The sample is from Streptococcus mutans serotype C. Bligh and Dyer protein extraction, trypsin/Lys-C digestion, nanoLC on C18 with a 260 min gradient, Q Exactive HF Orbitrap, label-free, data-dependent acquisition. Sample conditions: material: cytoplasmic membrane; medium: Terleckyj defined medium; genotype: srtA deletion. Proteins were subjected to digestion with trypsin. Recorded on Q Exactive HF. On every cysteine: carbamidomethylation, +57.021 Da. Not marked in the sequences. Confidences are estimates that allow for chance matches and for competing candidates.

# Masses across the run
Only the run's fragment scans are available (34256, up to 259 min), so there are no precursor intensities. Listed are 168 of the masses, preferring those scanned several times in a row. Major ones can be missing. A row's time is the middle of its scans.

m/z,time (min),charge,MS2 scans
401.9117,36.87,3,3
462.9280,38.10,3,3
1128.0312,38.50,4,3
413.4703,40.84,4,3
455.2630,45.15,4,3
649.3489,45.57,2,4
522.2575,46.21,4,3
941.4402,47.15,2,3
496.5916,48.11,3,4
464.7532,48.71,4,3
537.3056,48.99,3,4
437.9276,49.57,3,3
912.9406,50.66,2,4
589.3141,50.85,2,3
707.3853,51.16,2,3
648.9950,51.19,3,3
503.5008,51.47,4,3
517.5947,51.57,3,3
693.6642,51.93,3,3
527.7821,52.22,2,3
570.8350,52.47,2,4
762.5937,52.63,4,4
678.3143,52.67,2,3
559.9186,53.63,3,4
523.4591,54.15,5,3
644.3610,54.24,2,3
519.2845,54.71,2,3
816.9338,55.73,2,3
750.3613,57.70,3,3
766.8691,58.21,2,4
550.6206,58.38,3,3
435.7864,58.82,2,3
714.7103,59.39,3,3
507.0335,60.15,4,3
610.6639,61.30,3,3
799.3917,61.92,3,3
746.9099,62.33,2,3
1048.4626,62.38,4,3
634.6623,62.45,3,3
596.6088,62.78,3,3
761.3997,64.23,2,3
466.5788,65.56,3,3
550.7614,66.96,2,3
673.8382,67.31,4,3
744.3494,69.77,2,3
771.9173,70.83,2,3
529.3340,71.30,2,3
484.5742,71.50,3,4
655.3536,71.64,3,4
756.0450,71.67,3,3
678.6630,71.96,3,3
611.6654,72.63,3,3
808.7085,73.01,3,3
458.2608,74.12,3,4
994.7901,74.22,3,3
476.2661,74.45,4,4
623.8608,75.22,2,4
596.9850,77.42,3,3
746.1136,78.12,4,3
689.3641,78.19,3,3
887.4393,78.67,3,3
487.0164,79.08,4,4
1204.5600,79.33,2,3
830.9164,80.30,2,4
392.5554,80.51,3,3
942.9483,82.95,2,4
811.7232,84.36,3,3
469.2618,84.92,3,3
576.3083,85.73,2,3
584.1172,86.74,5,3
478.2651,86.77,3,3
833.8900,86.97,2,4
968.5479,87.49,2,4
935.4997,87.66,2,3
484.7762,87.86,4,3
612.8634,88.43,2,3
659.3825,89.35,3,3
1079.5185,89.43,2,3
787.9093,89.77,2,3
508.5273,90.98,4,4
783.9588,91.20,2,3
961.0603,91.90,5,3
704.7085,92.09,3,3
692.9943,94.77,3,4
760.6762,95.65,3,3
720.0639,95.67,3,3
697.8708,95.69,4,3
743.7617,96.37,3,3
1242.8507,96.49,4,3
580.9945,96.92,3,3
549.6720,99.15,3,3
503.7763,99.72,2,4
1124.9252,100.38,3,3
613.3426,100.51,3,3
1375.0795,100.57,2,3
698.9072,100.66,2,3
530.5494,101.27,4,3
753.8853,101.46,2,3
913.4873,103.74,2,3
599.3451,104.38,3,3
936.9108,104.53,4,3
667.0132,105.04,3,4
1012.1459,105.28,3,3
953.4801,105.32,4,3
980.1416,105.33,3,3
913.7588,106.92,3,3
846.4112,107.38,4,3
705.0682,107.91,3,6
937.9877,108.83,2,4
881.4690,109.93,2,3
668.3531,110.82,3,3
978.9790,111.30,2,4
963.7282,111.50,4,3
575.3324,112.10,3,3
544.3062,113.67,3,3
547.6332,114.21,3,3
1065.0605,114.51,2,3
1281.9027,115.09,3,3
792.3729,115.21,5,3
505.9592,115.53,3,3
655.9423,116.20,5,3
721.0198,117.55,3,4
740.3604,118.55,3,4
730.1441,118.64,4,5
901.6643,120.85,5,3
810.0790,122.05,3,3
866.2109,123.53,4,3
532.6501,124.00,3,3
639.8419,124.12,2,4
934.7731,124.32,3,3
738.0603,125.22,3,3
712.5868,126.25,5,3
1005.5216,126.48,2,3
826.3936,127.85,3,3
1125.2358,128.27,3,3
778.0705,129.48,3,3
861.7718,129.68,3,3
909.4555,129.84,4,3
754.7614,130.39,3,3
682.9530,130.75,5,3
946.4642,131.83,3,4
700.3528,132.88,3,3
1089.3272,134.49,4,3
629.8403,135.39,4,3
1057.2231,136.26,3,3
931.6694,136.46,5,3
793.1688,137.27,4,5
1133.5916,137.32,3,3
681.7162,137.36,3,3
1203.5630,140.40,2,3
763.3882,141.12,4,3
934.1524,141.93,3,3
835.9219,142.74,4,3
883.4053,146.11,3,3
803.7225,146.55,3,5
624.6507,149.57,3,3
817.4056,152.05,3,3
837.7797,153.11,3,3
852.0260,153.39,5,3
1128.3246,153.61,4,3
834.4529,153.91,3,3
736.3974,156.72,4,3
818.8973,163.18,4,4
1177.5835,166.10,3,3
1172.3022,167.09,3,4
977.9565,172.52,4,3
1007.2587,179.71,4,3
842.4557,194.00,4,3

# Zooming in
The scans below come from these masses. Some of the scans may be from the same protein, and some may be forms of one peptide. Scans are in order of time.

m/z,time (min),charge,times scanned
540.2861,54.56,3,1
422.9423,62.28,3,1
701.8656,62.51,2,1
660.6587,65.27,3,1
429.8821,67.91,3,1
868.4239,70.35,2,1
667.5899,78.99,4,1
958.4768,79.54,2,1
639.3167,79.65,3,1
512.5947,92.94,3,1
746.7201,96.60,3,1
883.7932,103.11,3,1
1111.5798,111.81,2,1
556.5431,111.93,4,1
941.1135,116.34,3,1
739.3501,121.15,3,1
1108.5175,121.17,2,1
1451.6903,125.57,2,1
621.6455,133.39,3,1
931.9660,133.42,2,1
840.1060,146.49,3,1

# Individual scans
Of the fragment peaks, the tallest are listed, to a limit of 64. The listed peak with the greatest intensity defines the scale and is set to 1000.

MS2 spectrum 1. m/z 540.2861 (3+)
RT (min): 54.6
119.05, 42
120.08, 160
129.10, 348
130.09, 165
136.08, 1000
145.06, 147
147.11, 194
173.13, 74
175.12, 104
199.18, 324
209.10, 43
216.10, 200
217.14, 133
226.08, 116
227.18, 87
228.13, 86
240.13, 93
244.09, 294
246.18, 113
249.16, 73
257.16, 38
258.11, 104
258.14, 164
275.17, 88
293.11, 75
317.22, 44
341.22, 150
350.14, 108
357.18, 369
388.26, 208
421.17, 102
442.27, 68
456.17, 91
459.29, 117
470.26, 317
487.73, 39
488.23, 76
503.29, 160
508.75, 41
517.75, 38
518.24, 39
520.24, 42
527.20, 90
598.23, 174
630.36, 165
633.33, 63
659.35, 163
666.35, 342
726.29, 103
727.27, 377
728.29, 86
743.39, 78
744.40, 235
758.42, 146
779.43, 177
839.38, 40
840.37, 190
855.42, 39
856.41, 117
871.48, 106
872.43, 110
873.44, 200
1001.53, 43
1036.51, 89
Explained peaks:
147.11	y1
275.17	y2
388.26	y3
459.29	y4
630.36	y6
744.40	y7
873.44	y8
1036.51	y9
227.18	b2
341.22	b3
470.26	b4
129.10	y1-H2O
130.09	y1-NH3
257.16	y2-H2O
258.14	y2-NH3
442.27	y4-NH3
855.42	y8-H2O
856.41	y8-NH3
199.18	a2
357.18	internal INE
520.24	internal NEIY
136.08	imm(Y)
First choice: IINEIYENGNALQK
Chance of being right: 99%
Protein: Ribonucleoside-diphosphate reductase subunit beta (nrdG, Q8DV43)

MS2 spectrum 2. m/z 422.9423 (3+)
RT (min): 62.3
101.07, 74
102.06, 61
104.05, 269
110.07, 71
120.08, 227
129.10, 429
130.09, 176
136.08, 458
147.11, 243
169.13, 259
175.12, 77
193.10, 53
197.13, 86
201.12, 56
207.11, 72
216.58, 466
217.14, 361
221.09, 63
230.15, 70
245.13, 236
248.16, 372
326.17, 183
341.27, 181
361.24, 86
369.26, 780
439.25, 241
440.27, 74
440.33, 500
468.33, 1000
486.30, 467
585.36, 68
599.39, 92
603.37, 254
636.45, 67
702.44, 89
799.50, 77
Explained peaks:
147.11	y1
248.16	y2
361.24	y3
603.37	y5
702.44	y6
799.50	y7
369.26	b3
468.33	b4
129.10	y1-H2O
130.09	y1-NH3
230.15	y2-H2O
585.36	y5-H2O
341.27	a3
440.33	a4
169.13	internal VP-CO
197.13	internal VP
326.17	internal PVE
439.25	internal PVEL
102.06	imm(E)
First choice: RIVVPVELITK
Chance of being right: 99%
Protein: Sugar ABC transporter substrate-binding protein (IGS65_008810, A0AAX1K1Y3)

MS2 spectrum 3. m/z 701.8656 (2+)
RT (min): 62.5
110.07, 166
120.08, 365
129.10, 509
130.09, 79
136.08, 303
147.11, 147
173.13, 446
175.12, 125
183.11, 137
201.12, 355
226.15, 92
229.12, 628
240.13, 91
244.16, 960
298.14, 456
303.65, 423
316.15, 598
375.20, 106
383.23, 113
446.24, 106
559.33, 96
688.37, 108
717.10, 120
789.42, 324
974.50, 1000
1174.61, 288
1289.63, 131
Explained peaks:
147.11	y1
244.16	y2
375.20	y3
446.24	y4
559.33	y5
688.37	y6
789.42	y7
974.50	y9
1174.61	y11
1289.63	y12
229.12	b2
316.15	b3
129.10	y1-H2O
130.09	y1-NH3
226.15	y2-H2O
298.14	b3-H2O
201.12	a2
First choice: IDSLGQTEIAMPK
Chance of being right: 99%
Protein: Sugar ABC transporter substrate-binding protein (IGS65_008810, A0AAX1K1Y3)

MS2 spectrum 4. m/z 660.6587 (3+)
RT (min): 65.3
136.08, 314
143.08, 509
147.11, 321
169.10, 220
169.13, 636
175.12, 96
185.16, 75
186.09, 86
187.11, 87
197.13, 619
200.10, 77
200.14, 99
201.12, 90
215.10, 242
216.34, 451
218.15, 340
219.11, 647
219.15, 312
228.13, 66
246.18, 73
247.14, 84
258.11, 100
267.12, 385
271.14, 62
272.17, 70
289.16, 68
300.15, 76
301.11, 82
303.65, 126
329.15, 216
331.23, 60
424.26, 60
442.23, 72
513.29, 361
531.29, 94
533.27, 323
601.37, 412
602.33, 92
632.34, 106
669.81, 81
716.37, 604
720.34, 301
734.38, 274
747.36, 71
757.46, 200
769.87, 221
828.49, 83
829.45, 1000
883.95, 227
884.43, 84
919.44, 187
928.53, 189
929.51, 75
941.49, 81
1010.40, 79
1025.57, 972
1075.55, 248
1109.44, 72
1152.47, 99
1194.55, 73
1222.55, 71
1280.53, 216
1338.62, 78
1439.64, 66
Explained peaks:
147.11	y1
218.15	y2
331.23	y3
601.37	y6
757.46	y8
828.49	y9
1194.55	y12
1338.62	y14
669.81	y14^2
720.34	y15^2
769.87	y16^2
919.44	y19^2
143.08	b2
329.15	b4
442.23	b5
1152.47	b12
1280.53	b14
200.14	y2-H2O
201.12	y2-NH3
228.13	internal AGV
258.11	internal AAD
271.14	internal AQA
300.15	internal ADL
First choice: AAADLVTGSNDDAGVAQAIAK with a sodium ion in place of a proton (+21.982 Da); the site is not settled
Chance of being right: 90%
Protein: Cof-type HAD-IIB family hydrolase (IGS65_005730, A0AAX1K0Z1)

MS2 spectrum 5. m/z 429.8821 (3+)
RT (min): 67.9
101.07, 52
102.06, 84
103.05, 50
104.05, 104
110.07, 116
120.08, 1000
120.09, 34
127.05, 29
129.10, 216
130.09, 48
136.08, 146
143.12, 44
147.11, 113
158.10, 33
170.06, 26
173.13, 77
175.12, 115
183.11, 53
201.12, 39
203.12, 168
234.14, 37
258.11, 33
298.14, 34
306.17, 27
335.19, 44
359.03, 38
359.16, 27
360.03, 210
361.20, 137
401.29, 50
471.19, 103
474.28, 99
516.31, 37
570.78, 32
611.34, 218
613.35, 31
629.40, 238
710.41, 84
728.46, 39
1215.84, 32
Explained peaks: no ion series assigned
First choice: unassigned

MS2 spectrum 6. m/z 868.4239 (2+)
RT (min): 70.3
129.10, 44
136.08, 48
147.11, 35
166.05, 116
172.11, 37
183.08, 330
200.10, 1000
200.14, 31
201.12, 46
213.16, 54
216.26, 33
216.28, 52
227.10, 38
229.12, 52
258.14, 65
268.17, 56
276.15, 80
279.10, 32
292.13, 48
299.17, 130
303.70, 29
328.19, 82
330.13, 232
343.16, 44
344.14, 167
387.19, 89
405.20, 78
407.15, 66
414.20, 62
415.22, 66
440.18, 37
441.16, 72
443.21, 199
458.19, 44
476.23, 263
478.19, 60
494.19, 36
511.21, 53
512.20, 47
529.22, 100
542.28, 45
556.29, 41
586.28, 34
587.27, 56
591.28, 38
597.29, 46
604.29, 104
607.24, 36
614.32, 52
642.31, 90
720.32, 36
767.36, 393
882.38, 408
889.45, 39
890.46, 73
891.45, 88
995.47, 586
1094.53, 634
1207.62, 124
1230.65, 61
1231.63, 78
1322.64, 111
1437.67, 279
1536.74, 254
Explained peaks:
147.11	y1
276.15	y2
405.20	y3
476.23	y4
604.29	y5
767.36	y6
882.38	y7
995.47	y8
1094.53	y9
1207.62	y10
1322.64	y11
1437.67	y12
1536.74	y13
200.10	b2
299.17	b3
414.20	b4
529.22	b5
642.31	b6
129.10	y1-H2O
258.14	y2-H2O
387.19	y3-H2O
586.28	y5-H2O
587.27	y5-NH3
183.08	b2-NH3
511.21	b5-H2O
512.20	b5-NH3
172.11	a2
614.32	a6
201.12	internal DI-CO
213.16	internal IV
229.12	internal DI
279.10	internal DY
292.13	internal YQ
328.19	internal DIV
330.13	internal VDD
343.16	internal QVD
344.14	internal DDI
407.15	internal DYQ
443.21	internal VDDI
458.19	internal QVDD
478.19	internal DYQA
136.08	imm(Y)
First choice: AQVDDIVIDYQAEEK
Chance of being right: 99%
Protein: YtxH domain-containing protein (IGS65_004275, A0AAX1K5R0)

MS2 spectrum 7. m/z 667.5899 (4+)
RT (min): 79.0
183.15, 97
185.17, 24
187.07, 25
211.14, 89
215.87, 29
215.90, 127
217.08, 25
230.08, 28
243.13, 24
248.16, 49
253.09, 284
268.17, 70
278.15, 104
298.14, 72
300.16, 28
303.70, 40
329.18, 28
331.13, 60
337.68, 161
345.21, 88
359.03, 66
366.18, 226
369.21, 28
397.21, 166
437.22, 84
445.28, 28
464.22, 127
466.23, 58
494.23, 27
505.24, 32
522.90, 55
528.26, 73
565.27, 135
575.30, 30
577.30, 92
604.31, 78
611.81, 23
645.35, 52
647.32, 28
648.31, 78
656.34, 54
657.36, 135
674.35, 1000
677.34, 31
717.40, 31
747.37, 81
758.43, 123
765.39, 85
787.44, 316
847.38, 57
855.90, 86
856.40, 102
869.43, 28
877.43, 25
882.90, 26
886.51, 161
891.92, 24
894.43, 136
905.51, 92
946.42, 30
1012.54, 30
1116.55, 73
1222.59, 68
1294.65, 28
Explained peaks:
278.15	y2
464.22	y4
577.30	y5
674.35	y6
337.68	y6^2
787.44	y7
886.51	y8
253.09	b2
366.18	b3
437.22	b4
565.27	b5
765.39	b7
894.43	b8
611.81	b11^2
647.32	b12^2
855.90	b16^2
656.34	y6-H2O
648.31	b6-H2O
747.37	b7-H2O
847.38	b16-NH3^2
882.90	b17-NH3^2
183.15	internal IP-CO
187.07	internal DA
211.14	internal IP
230.08	internal ND
268.17	internal PLG
300.16	internal LGE
329.18	internal QTV
331.13	internal TND
397.21	internal PLGE
856.40	b16^2 isotope
First choice: DHLAQTVEKAEASTNDAVIPLGEMK
Chance of being right: 99%
Protein: YtxH domain-containing protein (IGS65_004275, A0AAX1K5R0)

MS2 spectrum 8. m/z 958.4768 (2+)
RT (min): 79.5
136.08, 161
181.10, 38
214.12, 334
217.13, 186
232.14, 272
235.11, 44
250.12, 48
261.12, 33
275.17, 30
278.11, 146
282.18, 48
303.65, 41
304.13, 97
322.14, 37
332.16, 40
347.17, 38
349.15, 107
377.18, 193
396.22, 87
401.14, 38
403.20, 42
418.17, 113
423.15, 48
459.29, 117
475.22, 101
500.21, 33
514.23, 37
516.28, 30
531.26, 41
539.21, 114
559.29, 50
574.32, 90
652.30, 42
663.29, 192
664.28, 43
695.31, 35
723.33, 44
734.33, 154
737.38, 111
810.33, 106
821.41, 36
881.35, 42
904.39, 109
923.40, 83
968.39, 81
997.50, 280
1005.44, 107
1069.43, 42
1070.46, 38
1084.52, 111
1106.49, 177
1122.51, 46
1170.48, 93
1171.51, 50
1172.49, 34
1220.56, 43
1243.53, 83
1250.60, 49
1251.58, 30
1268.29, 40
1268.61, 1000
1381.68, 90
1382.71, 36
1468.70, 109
Explained peaks:
275.17	y2
459.29	y4
574.32	y5
737.38	y6
997.50	y8
1084.52	y9
1268.61	y11
1381.68	y12
1468.70	y13
214.12	b2
377.18	b3
1250.60	y11-H2O
1251.58	y11-NH3
235.11	internal YA
250.12	internal NY-CO
278.11	internal NY
304.13	internal YAS-H2O
322.14	internal YAS
349.15	internal NYA
539.21	internal PYYD
652.30	internal PYYDL
723.33	internal PYYDLA
136.08	imm(Y)
First choice: VNYASLPSSPYYDLAQK
Chance of being right: 99%
Protein: O-acetylhomoserine sulfhydrylase (cysD, Q8DTY7)

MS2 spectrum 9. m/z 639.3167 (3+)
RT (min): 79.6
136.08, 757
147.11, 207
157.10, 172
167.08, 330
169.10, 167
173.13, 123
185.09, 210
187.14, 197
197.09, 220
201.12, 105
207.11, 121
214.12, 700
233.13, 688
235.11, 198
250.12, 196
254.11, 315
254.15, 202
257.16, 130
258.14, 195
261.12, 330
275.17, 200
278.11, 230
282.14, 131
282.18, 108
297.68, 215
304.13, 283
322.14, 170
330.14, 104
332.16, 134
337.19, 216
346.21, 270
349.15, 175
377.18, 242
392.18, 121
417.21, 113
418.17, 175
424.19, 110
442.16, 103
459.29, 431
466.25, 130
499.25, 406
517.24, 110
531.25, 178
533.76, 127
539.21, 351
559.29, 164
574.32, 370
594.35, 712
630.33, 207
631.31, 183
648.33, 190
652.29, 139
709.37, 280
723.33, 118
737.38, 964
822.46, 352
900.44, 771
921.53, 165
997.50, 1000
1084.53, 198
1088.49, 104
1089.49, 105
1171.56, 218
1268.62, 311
Same neutral mass as scan 8, at another charge and at about the same time. Shared peaks include scan 8's b3, y2, y4, y5, y6, y8, y9 and y11.
Explained peaks:
147.11	y1
275.17	y2
346.21	y3
459.29	y4
574.32	y5
737.38	y6
900.44	y7
997.50	y8
499.25	y8^2
1084.53	y9
1171.56	y10
1268.62	y11
214.12	b2
377.18	b3
648.33	b6
257.16	y2-H2O
258.14	y2-NH3
533.76	y9-H2O^2
197.09	b2-NH3
517.24	b5-H2O
630.33	b6-H2O
631.31	b6-NH3
157.10	internal PS-CO
167.08	internal PS-H2O
173.13	internal SL-CO
185.09	internal PS
201.12	internal SL
207.11	internal YA-CO
233.13	internal PY-CO
235.11	internal YA
250.12	internal NY-CO
261.12	internal PY
278.11	internal NY
304.13	internal YAS-H2O
322.14	internal YAS
349.15	internal NYA
392.18	internal YDL
424.19	internal PYY
442.16	internal YYD
539.21	internal PYYD
652.29	internal PYYDL
723.33	internal PYYDLA
136.08	imm(Y)
First choice: VNYASLPSSPYYDLAQK
Chance of being right: 99%
Protein: O-acetylhomoserine sulfhydrylase (cysD, Q8DTY7)

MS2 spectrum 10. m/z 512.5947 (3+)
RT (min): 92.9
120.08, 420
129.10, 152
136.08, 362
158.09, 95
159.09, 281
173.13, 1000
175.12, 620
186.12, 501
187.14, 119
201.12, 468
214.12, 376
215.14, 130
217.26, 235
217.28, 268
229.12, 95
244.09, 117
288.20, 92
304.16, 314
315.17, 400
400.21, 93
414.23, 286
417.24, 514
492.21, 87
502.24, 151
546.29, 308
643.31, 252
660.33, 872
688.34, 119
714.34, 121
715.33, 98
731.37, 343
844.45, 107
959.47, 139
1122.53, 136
Explained peaks:
175.12	y1
304.16	y2
417.24	y3
546.29	y4
660.33	y5
731.37	y6
844.45	y7
959.47	y8
1122.53	y9
201.12	b2
315.17	b3
414.23	b4
158.09	y1-NH3
400.21	y3-NH3
643.31	y5-NH3
714.34	y6-NH3
173.13	a2
186.12	internal VN-CO
214.12	internal VN
244.09	internal NE
492.21	internal NVYD
136.08	imm(Y)
First choice: TVNVYDLANELER
Chance of being right: 99%
Protein: UPF0342 protein SMU_782 (SMU_782, Q8DUV9)

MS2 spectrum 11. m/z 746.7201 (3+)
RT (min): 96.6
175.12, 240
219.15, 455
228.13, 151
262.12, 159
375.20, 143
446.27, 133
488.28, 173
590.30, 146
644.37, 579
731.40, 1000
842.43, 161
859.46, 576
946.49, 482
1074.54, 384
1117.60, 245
Explained peaks:
175.12	y1
488.28	y4
644.37	y6
731.40	y7
859.46	y8
946.49	y9
1074.54	y10
842.43	y8-NH3
219.15	a2
228.13	internal GGL
262.12	internal FGG
First choice: VFGGLTLLDTM[Oxidation]QSQSGVEAIR
Chance of being right: 90%
Protein: Ribonucleoside-diphosphate reductase subunit beta (nrdG, Q8DV43)

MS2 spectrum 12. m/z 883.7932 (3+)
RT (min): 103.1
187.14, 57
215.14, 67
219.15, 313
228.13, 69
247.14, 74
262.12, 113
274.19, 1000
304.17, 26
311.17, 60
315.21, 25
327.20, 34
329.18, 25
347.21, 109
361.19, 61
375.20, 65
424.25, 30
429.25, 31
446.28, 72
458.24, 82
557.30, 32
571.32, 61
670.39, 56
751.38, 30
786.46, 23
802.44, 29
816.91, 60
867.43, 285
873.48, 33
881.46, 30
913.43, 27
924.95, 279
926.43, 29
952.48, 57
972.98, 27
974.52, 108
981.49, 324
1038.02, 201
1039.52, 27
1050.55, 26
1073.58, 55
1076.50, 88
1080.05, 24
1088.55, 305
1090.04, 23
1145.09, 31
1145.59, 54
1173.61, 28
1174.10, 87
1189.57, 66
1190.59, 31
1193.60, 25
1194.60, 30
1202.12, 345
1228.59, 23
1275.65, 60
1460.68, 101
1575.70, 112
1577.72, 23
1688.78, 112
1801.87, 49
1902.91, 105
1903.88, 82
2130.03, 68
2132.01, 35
Explained peaks:
274.19	y2
786.46	y7
751.38	y14^2
816.91	y15^2
867.43	y16^2
924.95	y17^2
981.49	y18^2
1038.02	y19^2
1088.55	y20^2
1145.09	y21^2
1173.61	y22^2
1202.12	y23^2
1275.65	y24^2
247.14	b2
304.17	b3
361.19	b4
972.98	y18-NH3^2
1080.05	y20-NH3^2
1193.60	y23-NH3^2
557.30	b6-H2O
670.39	b7-H2O
219.15	a2
187.14	internal LT-CO
215.14	internal LT
228.13	internal GGL
262.12	internal FGG
329.18	internal GGLT
375.20	internal FGGL
1145.59	y21^2 isotope
First choice: VFGGLTLLDTMQSQSGVEAIRGDVR
Chance of being right: 99%
Protein: Ribonucleoside-diphosphate reductase subunit beta (nrdG, Q8DV43)

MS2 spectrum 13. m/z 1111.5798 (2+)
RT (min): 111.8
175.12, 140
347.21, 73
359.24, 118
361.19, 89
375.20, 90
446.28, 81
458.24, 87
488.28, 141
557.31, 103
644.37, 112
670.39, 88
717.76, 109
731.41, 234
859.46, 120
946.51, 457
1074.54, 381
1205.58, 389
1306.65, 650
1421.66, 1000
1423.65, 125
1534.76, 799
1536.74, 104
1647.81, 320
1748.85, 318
Compared with scan 11, this peptide measures about 15.99 Da lighter. Shared peaks include scan 11's y1, y4, y6, y7, y8, y9 and y10.
Explained peaks:
175.12	y1
359.24	y3
488.28	y4
644.37	y6
731.41	y7
859.46	y8
946.51	y9
1074.54	y10
1205.58	y11
1306.65	y12
1421.66	y13
1534.76	y14
1647.81	y15
1748.85	y16
361.19	b4
557.31	b6-H2O
670.39	b7-H2O
375.20	internal FGGL
First choice: VFGGLTLLDTMQSQSGVEAIR
Chance of being right: 99%
Protein: Ribonucleoside-diphosphate reductase subunit beta (nrdG, Q8DV43)

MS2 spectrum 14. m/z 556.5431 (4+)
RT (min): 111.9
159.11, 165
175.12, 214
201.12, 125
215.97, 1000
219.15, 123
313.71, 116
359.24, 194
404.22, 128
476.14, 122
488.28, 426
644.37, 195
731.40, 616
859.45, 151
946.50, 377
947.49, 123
Explained peaks:
175.12	y1
359.24	y3
488.28	y4
644.37	y6
731.40	y7
859.45	y8
946.50	y9
219.15	a2
First choice: VFGGLTLLDTMQSQSGVEAIR isolated at M+1
Chance of being right: 90%
Protein: Ribonucleoside-diphosphate reductase subunit beta (nrdG, Q8DV43)

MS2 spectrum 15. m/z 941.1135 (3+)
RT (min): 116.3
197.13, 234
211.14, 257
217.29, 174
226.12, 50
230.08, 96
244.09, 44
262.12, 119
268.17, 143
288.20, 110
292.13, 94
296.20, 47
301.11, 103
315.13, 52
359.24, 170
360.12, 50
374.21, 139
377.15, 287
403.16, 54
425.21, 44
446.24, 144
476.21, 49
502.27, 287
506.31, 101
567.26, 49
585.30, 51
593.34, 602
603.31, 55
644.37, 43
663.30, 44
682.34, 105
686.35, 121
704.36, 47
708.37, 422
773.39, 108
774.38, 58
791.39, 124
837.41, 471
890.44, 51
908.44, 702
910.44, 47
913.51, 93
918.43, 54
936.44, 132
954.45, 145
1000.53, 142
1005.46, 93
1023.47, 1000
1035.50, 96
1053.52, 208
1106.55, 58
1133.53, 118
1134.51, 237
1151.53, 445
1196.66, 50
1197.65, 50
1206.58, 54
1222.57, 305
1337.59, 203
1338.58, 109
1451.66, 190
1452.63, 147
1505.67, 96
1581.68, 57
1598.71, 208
Explained peaks:
288.20	y2
359.24	y3
506.31	y4
593.34	y5
708.37	y6
837.41	y7
908.44	y8
1023.47	y9
1151.53	y10
1222.57	y11
1337.59	y12
1598.71	y14
268.17	b3
890.44	y8-H2O
1005.46	y9-H2O
1133.53	y10-H2O
1134.51	y10-NH3
567.26	y10-H2O^2
1581.68	y14-NH3
1106.55	b10-H2O
197.13	internal VP
211.14	internal PI
230.08	internal ND
244.09	internal QD
262.12	internal FN
292.13	internal YQ
301.11	internal NDA
315.13	internal DAQ
374.21	internal PIY
377.15	internal FND
476.21	internal VFND
502.27	internal PIYQ
603.31	internal PIYQT
704.36	internal PIYQTT
First choice: AVPIYQTTSYVFNDAQDAEDSFALR
Chance of being right: 99%
Protein: O-acetylhomoserine sulfhydrylase (cysD, Q8DTY7)

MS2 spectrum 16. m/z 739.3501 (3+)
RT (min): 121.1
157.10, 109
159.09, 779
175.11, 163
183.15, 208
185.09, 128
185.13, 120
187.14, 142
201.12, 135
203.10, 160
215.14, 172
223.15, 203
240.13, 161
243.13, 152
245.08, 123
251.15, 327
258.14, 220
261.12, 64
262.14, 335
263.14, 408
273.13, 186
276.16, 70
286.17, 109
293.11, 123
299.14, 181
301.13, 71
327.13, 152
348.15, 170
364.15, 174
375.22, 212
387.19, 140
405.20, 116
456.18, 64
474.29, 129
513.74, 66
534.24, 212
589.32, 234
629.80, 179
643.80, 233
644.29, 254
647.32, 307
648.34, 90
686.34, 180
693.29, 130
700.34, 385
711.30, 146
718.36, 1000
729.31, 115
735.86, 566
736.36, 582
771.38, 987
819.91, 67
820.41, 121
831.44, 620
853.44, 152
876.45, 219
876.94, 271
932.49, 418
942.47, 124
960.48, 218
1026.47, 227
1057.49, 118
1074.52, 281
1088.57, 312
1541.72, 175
Explained peaks:
262.14	y2
375.22	y3
474.29	y4
589.32	y5
718.36	y6
831.44	y7
960.48	y8
1074.52	y9
203.10	b2
729.31	b6
700.34	y6-H2O
942.47	y8-H2O
1057.49	y9-NH3
735.86	y12-NH3^2
1541.72	y13-NH3
771.38	y13-NH3^2
185.09	b2-H2O
348.15	b3-H2O
711.30	b6-H2O
175.11	a2
185.13	internal AI
215.14	internal EI-CO
243.13	internal EI
245.08	internal ED
273.13	internal NW-CO
293.11	internal YE
299.14	internal YY-CO
301.13	internal NW
327.13	internal YY
364.15	internal YEA
456.18	internal YYE
159.09	imm(W)
736.36	y12-NH3^2 isotope
First choice: TTYYEAINWNEIEDVIDK
Chance of being right: 99%
Protein: Ribonucleoside-diphosphate reductase subunit beta (nrdG, Q8DV43)
Likely interfering peptide: HLEFFNTHPYIAAPILGVTLALEEEK (4+, m/z 738.89): b2 251.15, y2 276.16, y3 405.20, y4 534.24, y5 647.32, y8 932.49, y10 1088.57

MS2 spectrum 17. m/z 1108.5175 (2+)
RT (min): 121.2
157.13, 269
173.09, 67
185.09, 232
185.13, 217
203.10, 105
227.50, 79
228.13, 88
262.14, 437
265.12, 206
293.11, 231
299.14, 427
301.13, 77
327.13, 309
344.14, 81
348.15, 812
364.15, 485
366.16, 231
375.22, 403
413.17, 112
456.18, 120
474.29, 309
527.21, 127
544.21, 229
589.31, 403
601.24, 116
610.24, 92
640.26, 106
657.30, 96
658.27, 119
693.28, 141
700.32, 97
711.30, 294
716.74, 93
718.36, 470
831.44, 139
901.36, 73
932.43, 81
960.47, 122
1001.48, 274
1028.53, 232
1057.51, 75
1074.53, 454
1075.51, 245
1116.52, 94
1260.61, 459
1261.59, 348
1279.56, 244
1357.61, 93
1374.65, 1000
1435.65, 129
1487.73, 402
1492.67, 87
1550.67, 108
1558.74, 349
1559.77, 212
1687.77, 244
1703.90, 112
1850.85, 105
The same neutral mass as scan 16, at another charge and at about the same time. Recurring here: that scan's y2, y3, y4, y5, y6, y7, y8 and y9.
Explained peaks:
262.14	y2
375.22	y3
474.29	y4
589.31	y5
718.36	y6
831.44	y7
960.47	y8
1074.53	y9
1260.61	y10
1374.65	y11
1487.73	y12
1850.85	y15
203.10	b2
366.16	b3
658.27	b5
1057.51	y9-NH3
1357.61	y11-NH3
185.09	b2-H2O
348.15	b3-H2O
640.26	b5-H2O
711.30	b6-H2O
157.13	internal AI-CO
185.13	internal AI
228.13	internal IN
265.12	internal TY
293.11	internal YE
299.14	internal YY-CO
301.13	internal NW
327.13	internal YY
344.14	internal EDV
364.15	internal YEA
456.18	internal YYE
544.21	internal NWNE
First choice: TTYYEAINWNEIEDVIDK
Chance of being right: 90%
Protein: Ribonucleoside-diphosphate reductase subunit beta (nrdG, Q8DV43)

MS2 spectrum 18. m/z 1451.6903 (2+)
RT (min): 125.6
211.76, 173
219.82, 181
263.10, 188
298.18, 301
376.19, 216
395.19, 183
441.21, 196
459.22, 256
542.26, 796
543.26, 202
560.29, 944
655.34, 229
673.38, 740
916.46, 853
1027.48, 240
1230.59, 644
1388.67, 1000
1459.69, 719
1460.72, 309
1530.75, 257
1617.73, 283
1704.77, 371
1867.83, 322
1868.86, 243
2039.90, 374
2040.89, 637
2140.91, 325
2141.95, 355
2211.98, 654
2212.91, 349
Explained peaks:
560.29	y5
673.38	y6
916.46	y8
1230.59	y10
1388.67	y12
1459.69	y13
1530.75	y14
1704.77	y16
1867.83	y17
2039.90	y19
2211.98	y21
263.10	b2
376.19	b3
1027.48	y9-NH3
459.22	b4-H2O
2212.91	b21-NH3
2040.89	y19 isotope
First choice: FDLTTIATGDYSSAAGTWQNELGDQLK
Chance of being right: 90%
Protein: DUF6287 domain-containing protein (A0A0H5ATQ9)

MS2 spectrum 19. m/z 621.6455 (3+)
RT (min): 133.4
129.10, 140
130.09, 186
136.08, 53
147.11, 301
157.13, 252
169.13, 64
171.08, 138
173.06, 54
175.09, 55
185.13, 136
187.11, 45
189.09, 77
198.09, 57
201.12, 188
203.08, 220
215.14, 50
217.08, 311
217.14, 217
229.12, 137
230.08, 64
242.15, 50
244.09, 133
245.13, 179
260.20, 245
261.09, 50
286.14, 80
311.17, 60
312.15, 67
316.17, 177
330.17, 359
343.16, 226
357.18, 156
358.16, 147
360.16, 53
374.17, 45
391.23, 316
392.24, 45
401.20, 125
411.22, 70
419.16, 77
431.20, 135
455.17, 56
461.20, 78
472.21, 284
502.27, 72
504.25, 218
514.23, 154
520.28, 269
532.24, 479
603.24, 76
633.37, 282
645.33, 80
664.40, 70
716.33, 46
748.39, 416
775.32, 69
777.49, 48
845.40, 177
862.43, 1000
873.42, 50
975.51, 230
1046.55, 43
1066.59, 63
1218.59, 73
Explained peaks:
147.11	y1
260.20	y2
391.23	y3
520.28	y4
633.37	y5
748.39	y6
862.43	y7
975.51	y8
1046.55	y9
1218.59	y11
217.08	b2
330.17	b3
461.20	b4
532.24	b5
645.33	b6
129.10	y1-H2O
130.09	y1-NH3
502.27	y4-H2O
845.40	y7-NH3
312.15	b3-H2O
514.23	b5-H2O
189.09	a2
504.25	a5
157.13	internal AI-CO
173.06	internal GD
175.09	internal MA-CO
185.13	internal AI
201.12	internal DI-CO
203.08	internal MA
217.14	internal IM-CO
229.12	internal DI
230.08	internal ND
242.15	internal AIG
244.09	internal GDA
245.13	internal IM
261.09	internal EM
286.14	internal IGD
316.17	internal IMA
343.16	internal LND
357.18	internal AIGD
360.16	internal DIM
374.17	internal LEM
431.20	internal DIMA
472.21	internal NDLE
First choice: TDIMAIGDALNDLEMLK
Chance of being right: 99%
Protein: Cof-type HAD-IIB family hydrolase (IGS65_005730, A0AAX1K0Z1)

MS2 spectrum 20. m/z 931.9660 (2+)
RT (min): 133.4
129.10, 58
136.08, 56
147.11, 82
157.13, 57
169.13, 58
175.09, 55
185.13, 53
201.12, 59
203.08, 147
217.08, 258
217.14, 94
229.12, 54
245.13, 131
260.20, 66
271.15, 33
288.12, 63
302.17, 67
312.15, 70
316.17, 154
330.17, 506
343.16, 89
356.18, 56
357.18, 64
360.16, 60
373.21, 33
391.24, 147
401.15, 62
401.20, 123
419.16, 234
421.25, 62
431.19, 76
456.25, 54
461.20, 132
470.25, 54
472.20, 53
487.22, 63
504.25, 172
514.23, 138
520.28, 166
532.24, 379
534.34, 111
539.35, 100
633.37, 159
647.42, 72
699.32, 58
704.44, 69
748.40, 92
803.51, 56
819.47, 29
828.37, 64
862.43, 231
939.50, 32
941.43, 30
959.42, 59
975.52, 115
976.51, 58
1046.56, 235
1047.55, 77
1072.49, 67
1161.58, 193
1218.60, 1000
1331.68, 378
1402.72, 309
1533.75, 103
Same neutral mass as scan 19, in a different charge state and at about the same time. Shared peaks include scan 19's y2, y3, y4, y5, y7, y8, y9 and y11.
Explained peaks:
147.11	y1
260.20	y2
391.24	y3
520.28	y4
633.37	y5
862.43	y7
975.52	y8
1046.56	y9
1161.58	y10
1218.60	y11
1331.68	y12
1402.72	y13
1533.75	y14
217.08	b2
330.17	b3
461.20	b4
532.24	b5
129.10	y1-H2O
312.15	b3-H2O
302.17	a3
504.25	a5
157.13	internal AI-CO
175.09	internal MA-CO
185.13	internal AI
201.12	internal DI-CO
203.08	internal MA
217.14	internal IM-CO
229.12	internal DI
245.13	internal IM
316.17	internal IMA
343.16	internal LND
357.18	internal AIGD
360.16	internal DIM
431.19	internal DIMA
456.25	internal LNDL
472.20	internal NDLE
First choice: TDIMAIGDALNDLEMLK
Chance of being right: 99%
Protein: Cof-type HAD-IIB family hydrolase (IGS65_005730, A0AAX1K0Z1)

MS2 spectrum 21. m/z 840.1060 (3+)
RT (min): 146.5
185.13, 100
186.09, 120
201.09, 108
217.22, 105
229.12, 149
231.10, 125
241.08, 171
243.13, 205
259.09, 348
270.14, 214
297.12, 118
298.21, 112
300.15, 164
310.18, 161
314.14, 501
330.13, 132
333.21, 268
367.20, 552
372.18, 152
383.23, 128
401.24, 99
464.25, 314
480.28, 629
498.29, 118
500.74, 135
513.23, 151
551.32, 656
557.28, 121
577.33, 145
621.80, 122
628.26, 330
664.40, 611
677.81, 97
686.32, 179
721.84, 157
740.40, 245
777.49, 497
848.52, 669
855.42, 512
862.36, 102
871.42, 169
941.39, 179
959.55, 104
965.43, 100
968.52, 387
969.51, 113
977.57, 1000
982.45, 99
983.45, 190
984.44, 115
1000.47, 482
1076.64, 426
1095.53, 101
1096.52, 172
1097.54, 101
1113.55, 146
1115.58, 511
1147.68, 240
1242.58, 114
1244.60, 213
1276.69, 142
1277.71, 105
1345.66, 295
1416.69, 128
Explained peaks:
310.18	y2
367.20	y3
480.28	y4
551.32	y5
664.40	y6
777.49	y7
848.52	y8
977.57	y9
1076.64	y10
1147.68	y11
401.24	b4
871.42	b8
1000.47	b9
1113.55	b10
959.55	y9-H2O
270.14	b3-H2O
383.23	b4-H2O
983.45	b9-NH3
1096.52	b10-NH3
185.13	internal AL
201.09	internal EA
229.12	internal VE
231.10	internal EE-CO
241.08	internal EE-H2O
243.13	internal EL
259.09	internal EE
298.21	internal ALL
300.15	internal EAV
330.13	internal EEA
372.18	internal ELE
First choice: VSTINNNQELEEAVEALLALGYK
Chance of being right: 99%
Protein: Holliday junction branch migration complex subunit RuvA (ruvA, Q8CWW3)
Likely interfering peptide: NAQPASQEDYATEFLDYIMSVK (3+, m/z 840.72): b2 186.09, b3 314.14, y3 333.21, y4 464.25, y5 577.33, y6 740.40, y7 855.42, b9 941.39, y8 968.52, y9 1115.58, y11 1345.66

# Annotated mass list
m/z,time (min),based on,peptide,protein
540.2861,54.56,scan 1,IINEIYENGNALQK,nrdG
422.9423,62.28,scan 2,RIVVPVELITK,Sugar ABC transporter substrate-binding protein (A0AAX1K1Y3)
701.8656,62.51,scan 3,IDSLGQTEIAMPK,Sugar ABC transporter substrate-binding protein (A0AAX1K1Y3)
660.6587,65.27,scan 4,AAADLVTGSNDDAGVAQAIAK with a sodium ion in place of a proton (+21.982 Da); the site is not settled,Cof-type HAD-IIB family hydrolase (A0AAX1K0Z1)
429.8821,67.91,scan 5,unknown,-
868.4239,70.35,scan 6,AQVDDIVIDYQAEEK,YtxH domain-containing protein (A0AAX1K5R0)
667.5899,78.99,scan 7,DHLAQTVEKAEASTNDAVIPLGEMK,YtxH domain-containing protein (A0AAX1K5R0)
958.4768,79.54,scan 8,VNYASLPSSPYYDLAQK,cysD
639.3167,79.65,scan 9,VNYASLPSSPYYDLAQK,cysD
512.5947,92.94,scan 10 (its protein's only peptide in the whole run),TVNVYDLANELER,SMU_782 (rests on one peptide)
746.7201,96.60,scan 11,VFGGLTLLDTM[Oxidation]QSQSGVEAIR,nrdG
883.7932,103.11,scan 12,VFGGLTLLDTMQSQSGVEAIRGDVR,nrdG
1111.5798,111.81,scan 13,VFGGLTLLDTMQSQSGVEAIR,nrdG
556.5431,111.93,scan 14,VFGGLTLLDTMQSQSGVEAIR isolated at M+1,nrdG
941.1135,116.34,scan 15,AVPIYQTTSYVFNDAQDAEDSFALR,cysD
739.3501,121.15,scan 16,TTYYEAINWNEIEDVIDK,nrdG
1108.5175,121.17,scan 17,TTYYEAINWNEIEDVIDK,nrdG
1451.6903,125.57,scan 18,FDLTTIATGDYSSAAGTWQNELGDQLK,DUF6287 domain-containing protein (A0A0H5ATQ9)
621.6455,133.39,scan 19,TDIMAIGDALNDLEMLK,Cof-type HAD-IIB family hydrolase (A0AAX1K0Z1)
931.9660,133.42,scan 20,TDIMAIGDALNDLEMLK,Cof-type HAD-IIB family hydrolase (A0AAX1K0Z1)
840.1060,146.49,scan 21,VSTINNNQELEEAVEALLALGYK,ruvA

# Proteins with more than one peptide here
- Scans 1, 11, 12, 13, 14, 16 and 17: 4 peptides of Ribonucleoside-diphosphate reductase subunit beta (nrdG, Q8DV43). These scans cover residues 2-19, 58-82 and 136-149 of its 319 residues.
- Scans 2 and 3: 2 peptides of Sugar ABC transporter substrate-binding protein (IGS65_008810, A0AAX1K1Y3). These scans cover residues 196-208 and 298-308 of its 320 residues.
- Scans 4, 19 and 20: 2 peptides of Cof-type HAD-IIB family hydrolase (IGS65_005730, A0AAX1K0Z1). These scans cover residues 217-233 and 250-270 of its 275 residues.
- Scans 6 and 7: 2 peptides of YtxH domain-containing protein (IGS65_004275, A0AAX1K5R0). These scans cover residues 108-147 of its 151 residues.
- Scans 8, 9 and 15: 2 peptides of O-acetylhomoserine sulfhydrylase (cysD, Q8DTY7). These scans cover residues 37-61 and 328-344 of its 437 residues.